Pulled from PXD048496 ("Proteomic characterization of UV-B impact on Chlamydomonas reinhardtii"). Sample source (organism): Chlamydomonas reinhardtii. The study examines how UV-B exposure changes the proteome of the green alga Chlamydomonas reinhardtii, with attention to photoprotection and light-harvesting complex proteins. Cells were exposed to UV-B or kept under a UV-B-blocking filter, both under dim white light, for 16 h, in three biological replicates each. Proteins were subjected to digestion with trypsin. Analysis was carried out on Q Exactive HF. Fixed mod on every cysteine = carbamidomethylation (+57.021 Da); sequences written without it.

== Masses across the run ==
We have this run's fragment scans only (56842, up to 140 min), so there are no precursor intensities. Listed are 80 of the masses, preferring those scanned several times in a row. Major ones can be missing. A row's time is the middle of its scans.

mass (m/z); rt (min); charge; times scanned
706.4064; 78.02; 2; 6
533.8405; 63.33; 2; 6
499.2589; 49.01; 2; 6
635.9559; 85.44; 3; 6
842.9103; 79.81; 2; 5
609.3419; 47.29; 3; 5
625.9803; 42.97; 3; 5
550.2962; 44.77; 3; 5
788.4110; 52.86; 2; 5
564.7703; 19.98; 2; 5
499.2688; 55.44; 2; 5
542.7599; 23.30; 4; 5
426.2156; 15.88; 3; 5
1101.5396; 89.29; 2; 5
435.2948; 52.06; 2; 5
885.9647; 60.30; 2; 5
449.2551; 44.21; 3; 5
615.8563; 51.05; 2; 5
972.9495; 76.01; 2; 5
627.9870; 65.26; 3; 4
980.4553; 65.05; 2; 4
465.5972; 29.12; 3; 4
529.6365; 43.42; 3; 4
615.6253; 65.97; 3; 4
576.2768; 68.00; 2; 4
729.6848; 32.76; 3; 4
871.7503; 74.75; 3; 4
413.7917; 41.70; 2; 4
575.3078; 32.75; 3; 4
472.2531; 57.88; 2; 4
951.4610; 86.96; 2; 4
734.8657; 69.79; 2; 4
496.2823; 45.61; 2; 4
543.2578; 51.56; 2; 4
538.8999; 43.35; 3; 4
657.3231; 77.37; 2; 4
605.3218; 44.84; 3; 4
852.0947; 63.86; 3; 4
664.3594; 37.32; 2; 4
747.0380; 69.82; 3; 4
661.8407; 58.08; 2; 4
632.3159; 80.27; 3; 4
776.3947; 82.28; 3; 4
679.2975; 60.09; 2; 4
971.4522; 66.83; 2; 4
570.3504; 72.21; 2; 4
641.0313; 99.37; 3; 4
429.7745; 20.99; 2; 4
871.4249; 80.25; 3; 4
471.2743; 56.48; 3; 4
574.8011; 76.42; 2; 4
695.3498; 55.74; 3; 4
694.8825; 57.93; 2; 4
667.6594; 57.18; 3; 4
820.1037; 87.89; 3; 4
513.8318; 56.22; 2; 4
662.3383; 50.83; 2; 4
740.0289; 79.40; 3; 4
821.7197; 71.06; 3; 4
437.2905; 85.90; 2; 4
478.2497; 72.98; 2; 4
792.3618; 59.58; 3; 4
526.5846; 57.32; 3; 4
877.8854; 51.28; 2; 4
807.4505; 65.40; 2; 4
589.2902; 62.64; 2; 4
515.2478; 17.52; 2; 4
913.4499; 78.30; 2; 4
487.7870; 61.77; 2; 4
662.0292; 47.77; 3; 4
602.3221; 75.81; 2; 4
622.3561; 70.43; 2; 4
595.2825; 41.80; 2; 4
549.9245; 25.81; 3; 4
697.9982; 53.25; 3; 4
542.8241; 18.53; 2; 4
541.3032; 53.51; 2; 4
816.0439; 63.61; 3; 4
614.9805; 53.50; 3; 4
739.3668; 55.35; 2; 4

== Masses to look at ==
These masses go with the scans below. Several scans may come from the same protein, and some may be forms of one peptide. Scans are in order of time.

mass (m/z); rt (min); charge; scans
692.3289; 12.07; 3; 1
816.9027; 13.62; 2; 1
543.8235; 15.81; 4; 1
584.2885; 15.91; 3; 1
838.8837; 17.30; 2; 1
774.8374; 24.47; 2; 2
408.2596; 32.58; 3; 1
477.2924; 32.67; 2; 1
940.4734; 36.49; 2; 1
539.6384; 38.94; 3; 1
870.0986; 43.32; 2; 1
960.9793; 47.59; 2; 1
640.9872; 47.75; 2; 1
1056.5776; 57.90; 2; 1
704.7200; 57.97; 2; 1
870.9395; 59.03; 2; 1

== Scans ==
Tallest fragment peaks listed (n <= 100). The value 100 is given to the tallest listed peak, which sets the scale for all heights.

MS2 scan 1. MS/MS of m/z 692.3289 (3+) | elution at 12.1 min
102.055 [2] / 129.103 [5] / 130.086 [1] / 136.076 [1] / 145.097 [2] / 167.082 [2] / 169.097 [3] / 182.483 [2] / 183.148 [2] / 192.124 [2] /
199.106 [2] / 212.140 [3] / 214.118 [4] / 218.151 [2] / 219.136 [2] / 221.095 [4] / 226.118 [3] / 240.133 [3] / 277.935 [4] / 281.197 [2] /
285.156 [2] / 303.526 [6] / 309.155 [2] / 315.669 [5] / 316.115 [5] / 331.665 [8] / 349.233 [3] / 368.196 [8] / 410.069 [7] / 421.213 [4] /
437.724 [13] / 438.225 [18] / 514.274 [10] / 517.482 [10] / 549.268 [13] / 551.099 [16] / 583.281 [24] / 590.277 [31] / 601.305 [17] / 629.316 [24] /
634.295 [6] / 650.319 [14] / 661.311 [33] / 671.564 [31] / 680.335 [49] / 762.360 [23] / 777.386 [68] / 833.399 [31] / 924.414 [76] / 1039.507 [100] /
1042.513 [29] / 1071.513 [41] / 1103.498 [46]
Ion assignments:
- 218.151: y2
- 145.097: y3++
- 634.295: y6
- 1103.498: y11
- 583.281: b5
- 680.335: b6
- 777.386: b7
- 437.724: b8++
- 129.103: y1-H2O
- 130.086: y1-NH3
- 1039.507: y11-CH4SO
- 331.665: b6-H2O++
- 102.055: a1
- 226.118: int PAG
- 438.225: b8++ iso1
What it could be:
1) EEPRAPPPPPPAGM(+15.99)SEEAAK as its M+1 isotope 75%
2) AAATAGAATAGGGGDAAATAGADEAK 5%
3) anything else 20%
The fragments do not clearly separate these candidates.
Protein: MI domain-containing protein (CHLRE_17g696250v5, A0A2K3CNL9), if the peptide is right

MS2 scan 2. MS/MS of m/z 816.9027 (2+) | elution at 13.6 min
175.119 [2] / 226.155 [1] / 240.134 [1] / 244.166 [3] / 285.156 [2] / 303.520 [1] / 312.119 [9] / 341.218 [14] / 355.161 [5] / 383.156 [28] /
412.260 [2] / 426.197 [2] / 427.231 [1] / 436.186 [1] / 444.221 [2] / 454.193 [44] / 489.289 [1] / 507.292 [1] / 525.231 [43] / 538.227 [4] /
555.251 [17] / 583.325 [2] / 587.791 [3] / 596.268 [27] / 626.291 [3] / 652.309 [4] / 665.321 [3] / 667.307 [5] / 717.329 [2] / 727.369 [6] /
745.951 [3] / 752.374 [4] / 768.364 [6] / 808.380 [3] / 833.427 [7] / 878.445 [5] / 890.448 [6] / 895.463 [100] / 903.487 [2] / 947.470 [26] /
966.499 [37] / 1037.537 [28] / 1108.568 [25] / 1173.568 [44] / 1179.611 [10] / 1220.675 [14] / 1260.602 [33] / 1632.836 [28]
Ion assignments:
- 244.166: y2
- 341.218: y3
- 583.325: y5
- 727.369: y7
- 895.463: y9
- 966.499: y10
- 1037.537: y11
- 1108.568: y12
- 1179.611: y13
- 312.119: b3
- 383.156: b4
- 454.193: b5
- 525.231: b6
- 596.268: b7
- 667.307: b8
- 226.155: y2-H2O
- 752.374: y17-H2O++
- 436.186: b5-H2O
- 355.161: a4
- 426.197: a5
- 240.134: int AAP
- 285.156: int AAAA
- 555.251: int PAGSNQ
What it could be:
1) (-17.03)-QEAAAAAAAPAGSNQPPK 99%
Protein: MI domain-containing protein (CHLRE_17g696250v5, A0A2K3CNL9)

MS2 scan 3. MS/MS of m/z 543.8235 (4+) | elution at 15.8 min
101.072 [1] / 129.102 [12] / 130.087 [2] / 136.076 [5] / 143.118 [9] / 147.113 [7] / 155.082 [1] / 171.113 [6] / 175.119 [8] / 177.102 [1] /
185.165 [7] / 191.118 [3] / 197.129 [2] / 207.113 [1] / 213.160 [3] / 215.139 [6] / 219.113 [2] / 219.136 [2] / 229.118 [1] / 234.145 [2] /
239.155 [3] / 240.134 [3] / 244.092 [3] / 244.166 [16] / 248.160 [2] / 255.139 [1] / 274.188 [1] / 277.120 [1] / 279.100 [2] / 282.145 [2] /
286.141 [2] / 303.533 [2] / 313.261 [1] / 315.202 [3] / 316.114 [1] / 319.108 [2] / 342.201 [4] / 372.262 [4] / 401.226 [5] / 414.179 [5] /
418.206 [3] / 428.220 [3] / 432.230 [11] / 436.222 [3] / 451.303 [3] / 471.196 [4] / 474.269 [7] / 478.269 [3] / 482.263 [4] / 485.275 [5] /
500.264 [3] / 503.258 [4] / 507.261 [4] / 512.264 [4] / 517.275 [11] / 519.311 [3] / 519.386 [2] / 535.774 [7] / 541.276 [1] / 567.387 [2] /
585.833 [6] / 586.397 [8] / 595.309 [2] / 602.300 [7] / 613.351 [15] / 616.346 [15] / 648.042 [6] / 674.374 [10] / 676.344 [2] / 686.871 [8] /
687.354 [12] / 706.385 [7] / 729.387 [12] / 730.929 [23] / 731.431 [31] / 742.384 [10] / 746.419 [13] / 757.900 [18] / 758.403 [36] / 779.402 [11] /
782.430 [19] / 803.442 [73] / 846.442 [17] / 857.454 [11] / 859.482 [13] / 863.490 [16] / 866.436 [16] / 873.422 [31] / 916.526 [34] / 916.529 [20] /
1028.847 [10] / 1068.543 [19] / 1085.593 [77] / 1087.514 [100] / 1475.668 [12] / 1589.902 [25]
Ion assignments:
- 147.113: y1
- 244.166: y2
- 315.202: y3
- 782.430: y8
- 730.929: y14++
- 1589.902: y15
- 213.160: b2
- 342.201: b3
- 129.102: y1-H2O
- 130.087: y1-NH3
- 185.165: a2
- 731.431: y14++ iso1
What it could be:
1) VLEIKEPTVRPKPAAVEAPK 90%
Protein: MI domain-containing protein (CHLRE_17g696250v5, A0A2K3CNL9)
Another precursor seems to contribute: GLLGCTIKPK (2+), giving b2 171.113, y3 372.262, b6 602.300, y6 746.419, y7 803.442, y8 916.529

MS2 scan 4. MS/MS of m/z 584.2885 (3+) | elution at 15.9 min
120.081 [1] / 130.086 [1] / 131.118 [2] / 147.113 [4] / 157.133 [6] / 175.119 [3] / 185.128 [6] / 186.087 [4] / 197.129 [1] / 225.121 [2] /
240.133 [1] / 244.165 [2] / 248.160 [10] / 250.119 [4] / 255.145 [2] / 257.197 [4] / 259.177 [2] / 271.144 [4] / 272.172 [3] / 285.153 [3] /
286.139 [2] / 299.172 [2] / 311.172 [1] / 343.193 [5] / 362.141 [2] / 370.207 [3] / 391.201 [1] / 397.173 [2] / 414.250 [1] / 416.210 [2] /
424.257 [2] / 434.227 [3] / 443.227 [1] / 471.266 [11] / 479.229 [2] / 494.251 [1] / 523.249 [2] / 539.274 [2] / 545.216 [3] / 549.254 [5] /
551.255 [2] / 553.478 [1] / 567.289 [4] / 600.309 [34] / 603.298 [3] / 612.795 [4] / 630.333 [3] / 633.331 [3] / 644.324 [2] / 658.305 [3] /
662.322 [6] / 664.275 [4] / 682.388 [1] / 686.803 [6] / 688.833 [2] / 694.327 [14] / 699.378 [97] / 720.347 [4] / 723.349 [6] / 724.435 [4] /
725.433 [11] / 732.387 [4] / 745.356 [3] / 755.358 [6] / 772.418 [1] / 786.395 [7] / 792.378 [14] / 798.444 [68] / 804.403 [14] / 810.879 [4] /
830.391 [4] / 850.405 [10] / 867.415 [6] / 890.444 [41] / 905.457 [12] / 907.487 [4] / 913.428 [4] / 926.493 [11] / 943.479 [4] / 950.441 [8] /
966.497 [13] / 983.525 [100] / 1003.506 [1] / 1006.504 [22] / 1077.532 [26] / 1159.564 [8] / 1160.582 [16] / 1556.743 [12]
Ion assignments:
- 147.113: y1
- 248.160: y2
- 434.227: y4
- 549.254: y5
- 664.275: y6
- 792.378: y7
- 905.457: y8
- 1006.504: y9
- 1077.532: y10
- 539.274: y10++
- 612.795: y11++
- 662.322: y12++
- 755.358: y14++
- 745.356: b7
- 130.086: y1-NH3
- 416.210: y4-H2O
- 1160.582: y11-CH4SO
- 810.879: y15-NH3++
- 225.121: b2-NH3
What it could be:
1) IQADVM(+15.99)ATLKDDADTK 99%
Protein: Uncharacterized protein (CHLRE_16g663450v5, A0A2K3CTP3)
Another precursor seems to contribute: ALGQVVEQAPR (2+), giving y1 175.119, b2 185.128, y2 272.172, b4 370.207, y4 471.266, y5 600.309, y6 699.378, y7 798.444, y9 983.525

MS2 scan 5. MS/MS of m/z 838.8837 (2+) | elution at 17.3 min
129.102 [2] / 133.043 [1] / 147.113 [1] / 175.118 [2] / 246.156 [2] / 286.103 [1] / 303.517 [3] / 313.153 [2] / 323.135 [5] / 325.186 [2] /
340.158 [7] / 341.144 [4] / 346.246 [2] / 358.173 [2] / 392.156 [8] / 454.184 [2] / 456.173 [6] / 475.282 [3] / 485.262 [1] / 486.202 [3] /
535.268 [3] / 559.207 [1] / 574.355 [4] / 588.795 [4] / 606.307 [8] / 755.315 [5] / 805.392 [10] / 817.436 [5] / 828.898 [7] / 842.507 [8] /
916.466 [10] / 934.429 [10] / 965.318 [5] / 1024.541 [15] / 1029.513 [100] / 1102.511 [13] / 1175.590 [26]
Ion assignments:
- 147.113: y1
- 346.246: y3
- 475.282: y4
- 574.355: y5
- 817.436: y7
- 1029.513: y9
- 588.795: y10++
- 341.144: b4
- 129.102: y1-H2O
- 323.135: b4-H2O
- 456.173: int PDDQ
- 133.043: C(cam) immonium
What it could be:
1) (-17.03)-QGATCFPDDQVEAKK 99%
Protein: Uncharacterized protein (CHLRE_16g663450v5, A0A2K3CTP3)

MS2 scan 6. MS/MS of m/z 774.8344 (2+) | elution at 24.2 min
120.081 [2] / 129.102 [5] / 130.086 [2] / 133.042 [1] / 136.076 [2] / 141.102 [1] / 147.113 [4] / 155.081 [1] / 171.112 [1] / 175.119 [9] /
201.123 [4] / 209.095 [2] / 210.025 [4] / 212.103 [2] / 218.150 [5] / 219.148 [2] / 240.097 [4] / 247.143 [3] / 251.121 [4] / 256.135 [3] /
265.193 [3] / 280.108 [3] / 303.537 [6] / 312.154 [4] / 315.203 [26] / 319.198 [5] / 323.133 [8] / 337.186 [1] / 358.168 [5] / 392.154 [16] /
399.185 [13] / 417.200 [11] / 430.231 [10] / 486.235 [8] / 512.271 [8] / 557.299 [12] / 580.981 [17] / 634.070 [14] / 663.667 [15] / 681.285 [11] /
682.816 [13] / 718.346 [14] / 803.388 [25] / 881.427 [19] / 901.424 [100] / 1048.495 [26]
Compared with scan 5, the neutral mass is about 128.10 Da lighter. Shared peaks include scan 5's y1. Shifted by that mass: that scan's y3 to 218.150 (y2 here), y9 to 901.424 (y8 here).
Ion assignments:
- 147.113: y1
- 218.150: y2
- 901.424: y8
- 1048.495: y9
- 240.097: b3
- 129.102: y1-H2O
- 130.086: y1-NH3
- 201.123: y2-NH3
- 323.133: b4-H2O
- 212.103: a3
- 120.081: F immonium
- 133.042: C(cam) immonium
What it could be:
1) (-17.03)-QGATCFPDDQVEAK 90%
Protein: Uncharacterized protein (CHLRE_16g663450v5, A0A2K3CTP3)

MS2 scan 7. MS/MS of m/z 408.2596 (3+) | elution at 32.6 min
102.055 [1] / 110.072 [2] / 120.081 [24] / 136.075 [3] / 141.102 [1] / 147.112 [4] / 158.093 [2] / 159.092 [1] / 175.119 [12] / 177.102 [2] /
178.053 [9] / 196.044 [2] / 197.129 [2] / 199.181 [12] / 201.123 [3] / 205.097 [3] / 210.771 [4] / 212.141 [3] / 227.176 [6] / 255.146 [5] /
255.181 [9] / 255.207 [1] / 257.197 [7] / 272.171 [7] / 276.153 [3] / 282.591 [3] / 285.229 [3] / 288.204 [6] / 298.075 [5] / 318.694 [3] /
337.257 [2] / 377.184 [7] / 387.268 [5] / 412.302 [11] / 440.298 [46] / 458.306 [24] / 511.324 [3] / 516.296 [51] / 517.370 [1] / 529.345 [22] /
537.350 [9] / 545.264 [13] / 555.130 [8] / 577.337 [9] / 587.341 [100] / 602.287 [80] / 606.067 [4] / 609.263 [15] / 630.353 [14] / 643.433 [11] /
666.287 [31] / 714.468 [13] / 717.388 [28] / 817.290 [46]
Ion assignments:
- 175.119: y1
- 288.204: y2
- 387.268: y3
- 458.306: y4
- 587.341: y5
- 440.298: b4
- 537.350: b5
- 158.093: y1-NH3
- 212.141: b4-NH3++
- 412.302: a4
- 102.055: E immonium
What it could be:
1) IRGIPVEAVIR 99%
Protein: 3-oxoacyl-[acyl-carrier-protein] reductase (CHLRE_12g495850v5, A8JDL8)

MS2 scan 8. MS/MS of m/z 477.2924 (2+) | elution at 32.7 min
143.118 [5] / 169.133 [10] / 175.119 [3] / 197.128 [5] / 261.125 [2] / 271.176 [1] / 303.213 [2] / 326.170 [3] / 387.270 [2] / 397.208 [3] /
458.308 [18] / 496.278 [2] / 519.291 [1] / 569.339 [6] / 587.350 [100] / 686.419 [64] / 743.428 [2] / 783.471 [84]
Against scan 7, this peptide measures about 269.19 Da lighter. Recurring here: that scan's y1, y3, y4 and y5.
Ion assignments:
- 175.119: y1
- 387.270: y3
- 458.308: y4
- 587.350: y5
- 686.419: y6
- 783.471: y7
- 496.278: b5
- 271.176: y2-NH3
- 569.339: y5-H2O
- 143.118: a2
- 169.133: int PV-CO
- 197.128: int PV
- 326.170: int PVE
- 397.208: int PVEA
What it could be:
1) GIPVEAVIR 99%
Protein: 3-oxoacyl-[acyl-carrier-protein] reductase (CHLRE_12g495850v5, A8JDL8)

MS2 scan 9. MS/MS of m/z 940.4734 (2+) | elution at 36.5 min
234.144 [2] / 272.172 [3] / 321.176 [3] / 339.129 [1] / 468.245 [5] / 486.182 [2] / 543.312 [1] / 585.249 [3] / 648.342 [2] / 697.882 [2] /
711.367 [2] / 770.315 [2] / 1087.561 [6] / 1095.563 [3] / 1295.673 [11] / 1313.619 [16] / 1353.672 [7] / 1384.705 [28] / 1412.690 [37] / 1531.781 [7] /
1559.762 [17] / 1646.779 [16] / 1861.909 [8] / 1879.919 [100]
Ion assignments:
- 234.144: y2
- 321.176: y3
- 468.245: y4
- 1095.563: y10
- 1295.673: y12
- 648.342: y12++
- 697.882: y13++
- 486.182: b5
- 585.249: b6
- 1313.619: b13
- 1412.690: b14
- 1559.762: b15
- 1646.779: b16
- 339.129: b4-H2O
- 1384.705: a14
- 1879.919: precursor
What it could be:
1) (-17.03)-QASSEVSLRPTSSVFSSK 90%
Protein: MI domain-containing protein (CHLRE_17g696250v5, A0A2K3CNL9)

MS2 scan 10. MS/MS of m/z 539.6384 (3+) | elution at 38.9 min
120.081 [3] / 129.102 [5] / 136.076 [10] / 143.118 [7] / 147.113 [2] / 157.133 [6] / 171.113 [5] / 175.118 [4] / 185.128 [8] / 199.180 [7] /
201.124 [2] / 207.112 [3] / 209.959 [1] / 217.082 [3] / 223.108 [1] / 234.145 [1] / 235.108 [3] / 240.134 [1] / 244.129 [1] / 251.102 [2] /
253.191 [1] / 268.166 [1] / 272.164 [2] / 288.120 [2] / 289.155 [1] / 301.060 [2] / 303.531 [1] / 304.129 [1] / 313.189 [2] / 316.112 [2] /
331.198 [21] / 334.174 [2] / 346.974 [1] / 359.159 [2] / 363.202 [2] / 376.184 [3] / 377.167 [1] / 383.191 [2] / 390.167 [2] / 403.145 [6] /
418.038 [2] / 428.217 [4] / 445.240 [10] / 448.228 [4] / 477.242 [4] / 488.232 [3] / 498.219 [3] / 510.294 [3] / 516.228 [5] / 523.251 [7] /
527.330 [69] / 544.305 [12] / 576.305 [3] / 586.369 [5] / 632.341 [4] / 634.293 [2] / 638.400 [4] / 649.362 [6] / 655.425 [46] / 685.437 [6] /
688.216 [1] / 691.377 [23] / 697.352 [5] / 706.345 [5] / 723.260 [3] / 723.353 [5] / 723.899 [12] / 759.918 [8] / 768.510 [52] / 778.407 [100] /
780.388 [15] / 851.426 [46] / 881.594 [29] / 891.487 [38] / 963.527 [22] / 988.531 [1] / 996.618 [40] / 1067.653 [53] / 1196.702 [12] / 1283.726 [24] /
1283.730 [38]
Ion assignments:
- 175.118: y1
- 527.330: y5
- 655.425: y6
- 768.510: y7
- 881.594: y8
- 996.618: y9
- 1067.653: y10
- 1196.702: y11
- 1283.730: y12
- 723.899: y13++
- 171.113: b2
- 334.174: b3
- 638.400: y6-NH3
- 143.118: a2
- 157.133: int AI-CO
- 185.128: int AI
- 207.112: int AY-CO
- 217.082: int SE
- 223.108: int YS-CO
- 235.108: int AY
- 240.134: int PAA
- 251.102: int YS
- 288.120: int SEA
- 316.112: int EAD
- 403.145: int SEAD
- 136.076: Y immonium
What it could be:
1) VAYSEADLLKPAAIR 99%
Protein: 3-oxoacyl-[acyl-carrier-protein] reductase (CHLRE_12g495850v5, A8JDL8)

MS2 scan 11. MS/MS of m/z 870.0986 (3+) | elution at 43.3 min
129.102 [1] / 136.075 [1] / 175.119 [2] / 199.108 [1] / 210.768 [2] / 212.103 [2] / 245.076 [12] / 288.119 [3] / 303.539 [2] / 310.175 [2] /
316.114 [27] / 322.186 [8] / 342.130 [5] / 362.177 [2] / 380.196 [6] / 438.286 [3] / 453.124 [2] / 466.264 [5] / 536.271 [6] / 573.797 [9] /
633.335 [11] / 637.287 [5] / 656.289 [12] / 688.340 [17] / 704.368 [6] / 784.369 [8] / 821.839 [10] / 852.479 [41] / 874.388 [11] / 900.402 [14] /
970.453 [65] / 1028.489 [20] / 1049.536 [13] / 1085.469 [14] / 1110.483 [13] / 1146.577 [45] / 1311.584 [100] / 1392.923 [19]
Ion assignments:
- 175.119: y1
- 322.186: y2
- 633.335: y5
- 688.340: y12++
- 380.196: b3
- 704.368: b6
- 1049.536: b9
- 1146.577: b10
- 573.797: b10++
- 362.177: b3-H2O
- 1028.489: b19-NH3++
What it could be:
1) EIHPNLPTFPSNDPSSNKPVDFR 90%
Protein: MI domain-containing protein (CHLRE_17g696250v5, A0A2K3CNL9)

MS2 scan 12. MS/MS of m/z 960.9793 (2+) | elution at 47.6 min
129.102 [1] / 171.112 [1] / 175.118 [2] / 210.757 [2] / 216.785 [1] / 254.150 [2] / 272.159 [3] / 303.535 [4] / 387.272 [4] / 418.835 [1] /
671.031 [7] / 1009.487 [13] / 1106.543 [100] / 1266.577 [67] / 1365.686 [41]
Ion assignments:
- 175.118: y1
- 387.272: y3
- 1009.487: y9
- 1106.543: y10
- 1266.577: y11
- 171.112: b2
- 272.159: b3
- 254.150: b3-H2O
What it could be:
1) GITVNAVCPGYADTDLVR 90%
Protein: 3-oxoacyl-[acyl-carrier-protein] reductase (CHLRE_12g495850v5, A8JDL8)

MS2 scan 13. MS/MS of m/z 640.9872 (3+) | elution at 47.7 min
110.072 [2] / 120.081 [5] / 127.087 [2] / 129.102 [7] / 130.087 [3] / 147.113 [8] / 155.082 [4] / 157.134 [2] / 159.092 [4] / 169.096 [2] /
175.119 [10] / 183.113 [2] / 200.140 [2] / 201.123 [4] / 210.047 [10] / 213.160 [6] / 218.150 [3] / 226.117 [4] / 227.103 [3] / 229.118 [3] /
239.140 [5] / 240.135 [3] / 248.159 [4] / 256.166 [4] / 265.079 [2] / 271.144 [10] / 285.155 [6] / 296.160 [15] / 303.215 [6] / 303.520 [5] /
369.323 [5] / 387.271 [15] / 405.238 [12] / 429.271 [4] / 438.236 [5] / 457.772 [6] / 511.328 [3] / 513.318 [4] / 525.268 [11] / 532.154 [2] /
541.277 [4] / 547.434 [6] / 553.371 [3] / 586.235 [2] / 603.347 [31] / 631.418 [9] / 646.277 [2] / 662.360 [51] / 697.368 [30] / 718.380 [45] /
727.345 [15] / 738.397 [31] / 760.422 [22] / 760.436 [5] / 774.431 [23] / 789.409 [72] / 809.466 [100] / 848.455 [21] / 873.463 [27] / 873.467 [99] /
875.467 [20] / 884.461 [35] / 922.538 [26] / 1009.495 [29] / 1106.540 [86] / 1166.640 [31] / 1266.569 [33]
The same neutral mass as scan 12, at another charge and at about the same time. The peaks in common include scan 12's y1, y3, y9, y10 and y11.
Ion assignments:
- 175.119: y1
- 387.271: y3
- 603.347: y5
- 718.380: y6
- 789.409: y7
- 1009.495: y9
- 1106.540: y10
- 1266.569: y11
- 285.155: int VNA
What it could be:
1) GITVNAVCPGYADTDLVR 90%
Protein: 3-oxoacyl-[acyl-carrier-protein] reductase (CHLRE_12g495850v5, A8JDL8)

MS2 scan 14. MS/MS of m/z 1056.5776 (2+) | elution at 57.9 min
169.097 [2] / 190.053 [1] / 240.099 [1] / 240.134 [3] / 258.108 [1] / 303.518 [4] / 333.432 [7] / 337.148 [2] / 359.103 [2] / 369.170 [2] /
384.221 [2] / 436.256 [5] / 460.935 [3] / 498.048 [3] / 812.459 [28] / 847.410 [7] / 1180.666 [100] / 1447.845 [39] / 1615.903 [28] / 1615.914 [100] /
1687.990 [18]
Ion assignments:
- 812.459: y8
- 1180.666: y12
- 1615.914: y17
- 258.108: b2
- 240.099: b2-H2O
- 337.148: b3-H2O
- 169.097: int PA
- 240.134: int PAA
- 436.256: int PAGPL
What it could be:
1) EQPAAPAGPLPTAVPAAVEAVR 60%
2) anything else 40%
Protein: MI domain-containing protein (CHLRE_17g696250v5, A0A2K3CNL9), if the peptide is right

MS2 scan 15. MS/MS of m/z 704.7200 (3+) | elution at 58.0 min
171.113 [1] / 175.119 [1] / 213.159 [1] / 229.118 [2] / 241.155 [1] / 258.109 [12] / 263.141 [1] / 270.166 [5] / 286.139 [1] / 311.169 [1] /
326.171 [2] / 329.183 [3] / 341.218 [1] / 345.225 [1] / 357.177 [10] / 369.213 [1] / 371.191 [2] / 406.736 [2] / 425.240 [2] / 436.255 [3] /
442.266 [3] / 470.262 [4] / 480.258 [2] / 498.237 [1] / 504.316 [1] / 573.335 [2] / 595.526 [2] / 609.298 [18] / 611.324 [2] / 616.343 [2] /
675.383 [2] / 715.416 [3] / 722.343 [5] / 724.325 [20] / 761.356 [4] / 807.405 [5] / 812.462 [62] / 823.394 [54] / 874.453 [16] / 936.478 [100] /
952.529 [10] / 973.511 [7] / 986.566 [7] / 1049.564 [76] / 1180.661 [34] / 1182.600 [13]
Ion assignments:
- 175.119: y1
- 345.225: y3
- 573.335: y5
- 715.416: y7
- 812.462: y8
- 406.736: y8++
- 1180.661: y12
- 258.109: b2
- 722.343: b8
- 311.169: int AAPA
- 369.213: int PTAV
- 371.191: int AAVE
- 436.255: int PAGPL
What it could be:
1) EQPAAPAGPLPTAVPAAVEAVR 90%
Protein: MI domain-containing protein (CHLRE_17g696250v5, A0A2K3CNL9)
Another precursor seems to contribute: AGEVIIVDEFTGR (2+), giving b4 357.177, b5 470.262, y4 480.258, y5 609.298, y6 724.325, y7 823.394, y8 936.478, y9 1049.564

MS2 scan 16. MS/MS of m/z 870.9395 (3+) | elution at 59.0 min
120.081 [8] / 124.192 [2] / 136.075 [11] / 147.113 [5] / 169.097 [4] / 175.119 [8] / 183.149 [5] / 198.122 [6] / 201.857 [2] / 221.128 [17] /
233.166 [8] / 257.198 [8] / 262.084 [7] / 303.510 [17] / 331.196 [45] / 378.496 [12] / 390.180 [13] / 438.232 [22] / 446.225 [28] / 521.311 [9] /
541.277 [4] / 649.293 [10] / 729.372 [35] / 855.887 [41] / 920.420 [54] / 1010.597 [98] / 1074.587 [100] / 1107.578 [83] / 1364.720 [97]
Ion assignments: no assignments
What it could be: unassigned

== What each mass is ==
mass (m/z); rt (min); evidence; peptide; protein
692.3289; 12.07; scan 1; EEPRAPPPPPPAGM(+15.99)SEEAAK as its M+1 isotope (uncertain); MI domain-containing protein (A0A2K3CNL9), if the peptide is right
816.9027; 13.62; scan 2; (-17.03)-QEAAAAAAAPAGSNQPPK; MI domain-containing protein (A0A2K3CNL9)
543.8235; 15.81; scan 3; VLEIKEPTVRPKPAAVEAPK; MI domain-containing protein (A0A2K3CNL9)
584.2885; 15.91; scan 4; IQADVM(+15.99)ATLKDDADTK; Uncharacterized protein (A0A2K3CTP3)
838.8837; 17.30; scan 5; (-17.03)-QGATCFPDDQVEAKK; Uncharacterized protein (A0A2K3CTP3)
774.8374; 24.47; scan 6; (-17.03)-QGATCFPDDQVEAK; Uncharacterized protein (A0A2K3CTP3)
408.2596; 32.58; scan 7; IRGIPVEAVIR; 3-oxoacyl-[acyl-carrier-protein] reductase (A8JDL8)
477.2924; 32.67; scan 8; GIPVEAVIR; 3-oxoacyl-[acyl-carrier-protein] reductase (A8JDL8)
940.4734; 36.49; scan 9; (-17.03)-QASSEVSLRPTSSVFSSK; MI domain-containing protein (A0A2K3CNL9)
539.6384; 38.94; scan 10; VAYSEADLLKPAAIR; 3-oxoacyl-[acyl-carrier-protein] reductase (A8JDL8)
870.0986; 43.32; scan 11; EIHPNLPTFPSNDPSSNKPVDFR; MI domain-containing protein (A0A2K3CNL9)
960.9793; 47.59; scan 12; GITVNAVCPGYADTDLVR; 3-oxoacyl-[acyl-carrier-protein] reductase (A8JDL8)
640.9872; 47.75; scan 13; GITVNAVCPGYADTDLVR; 3-oxoacyl-[acyl-carrier-protein] reductase (A8JDL8)
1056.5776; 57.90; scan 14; EQPAAPAGPLPTAVPAAVEAVR (uncertain); MI domain-containing protein (A0A2K3CNL9), if the peptide is right
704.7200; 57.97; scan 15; EQPAAPAGPLPTAVPAAVEAVR; MI domain-containing protein (A0A2K3CNL9)
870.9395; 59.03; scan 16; unknown; -

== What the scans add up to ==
- Scans 2, 3, 9, 11 and 15: 5 peptides of MI domain-containing protein (CHLRE_17g696250v5, A0A2K3CNL9). These scans cover residues 81-98, 132-153, 713-732, 1176-1198 and 1487-1504 of its 1774 residues. Scans 1 and 14 may belong here too.
- Scans 4, 5 and 6: 3 peptides of Uncharacterized protein (CHLRE_16g663450v5, A0A2K3CTP3). These scans cover residues 192-206 and 366-381 of its 466 residues.
- Scans 7, 8, 10, 12 and 13: 4 peptides of 3-oxoacyl-[acyl-carrier-protein] reductase (CHLRE_12g495850v5, A8JDL8). These scans cover residues 63-77, 183-200 and 209-219 of its 266 residues.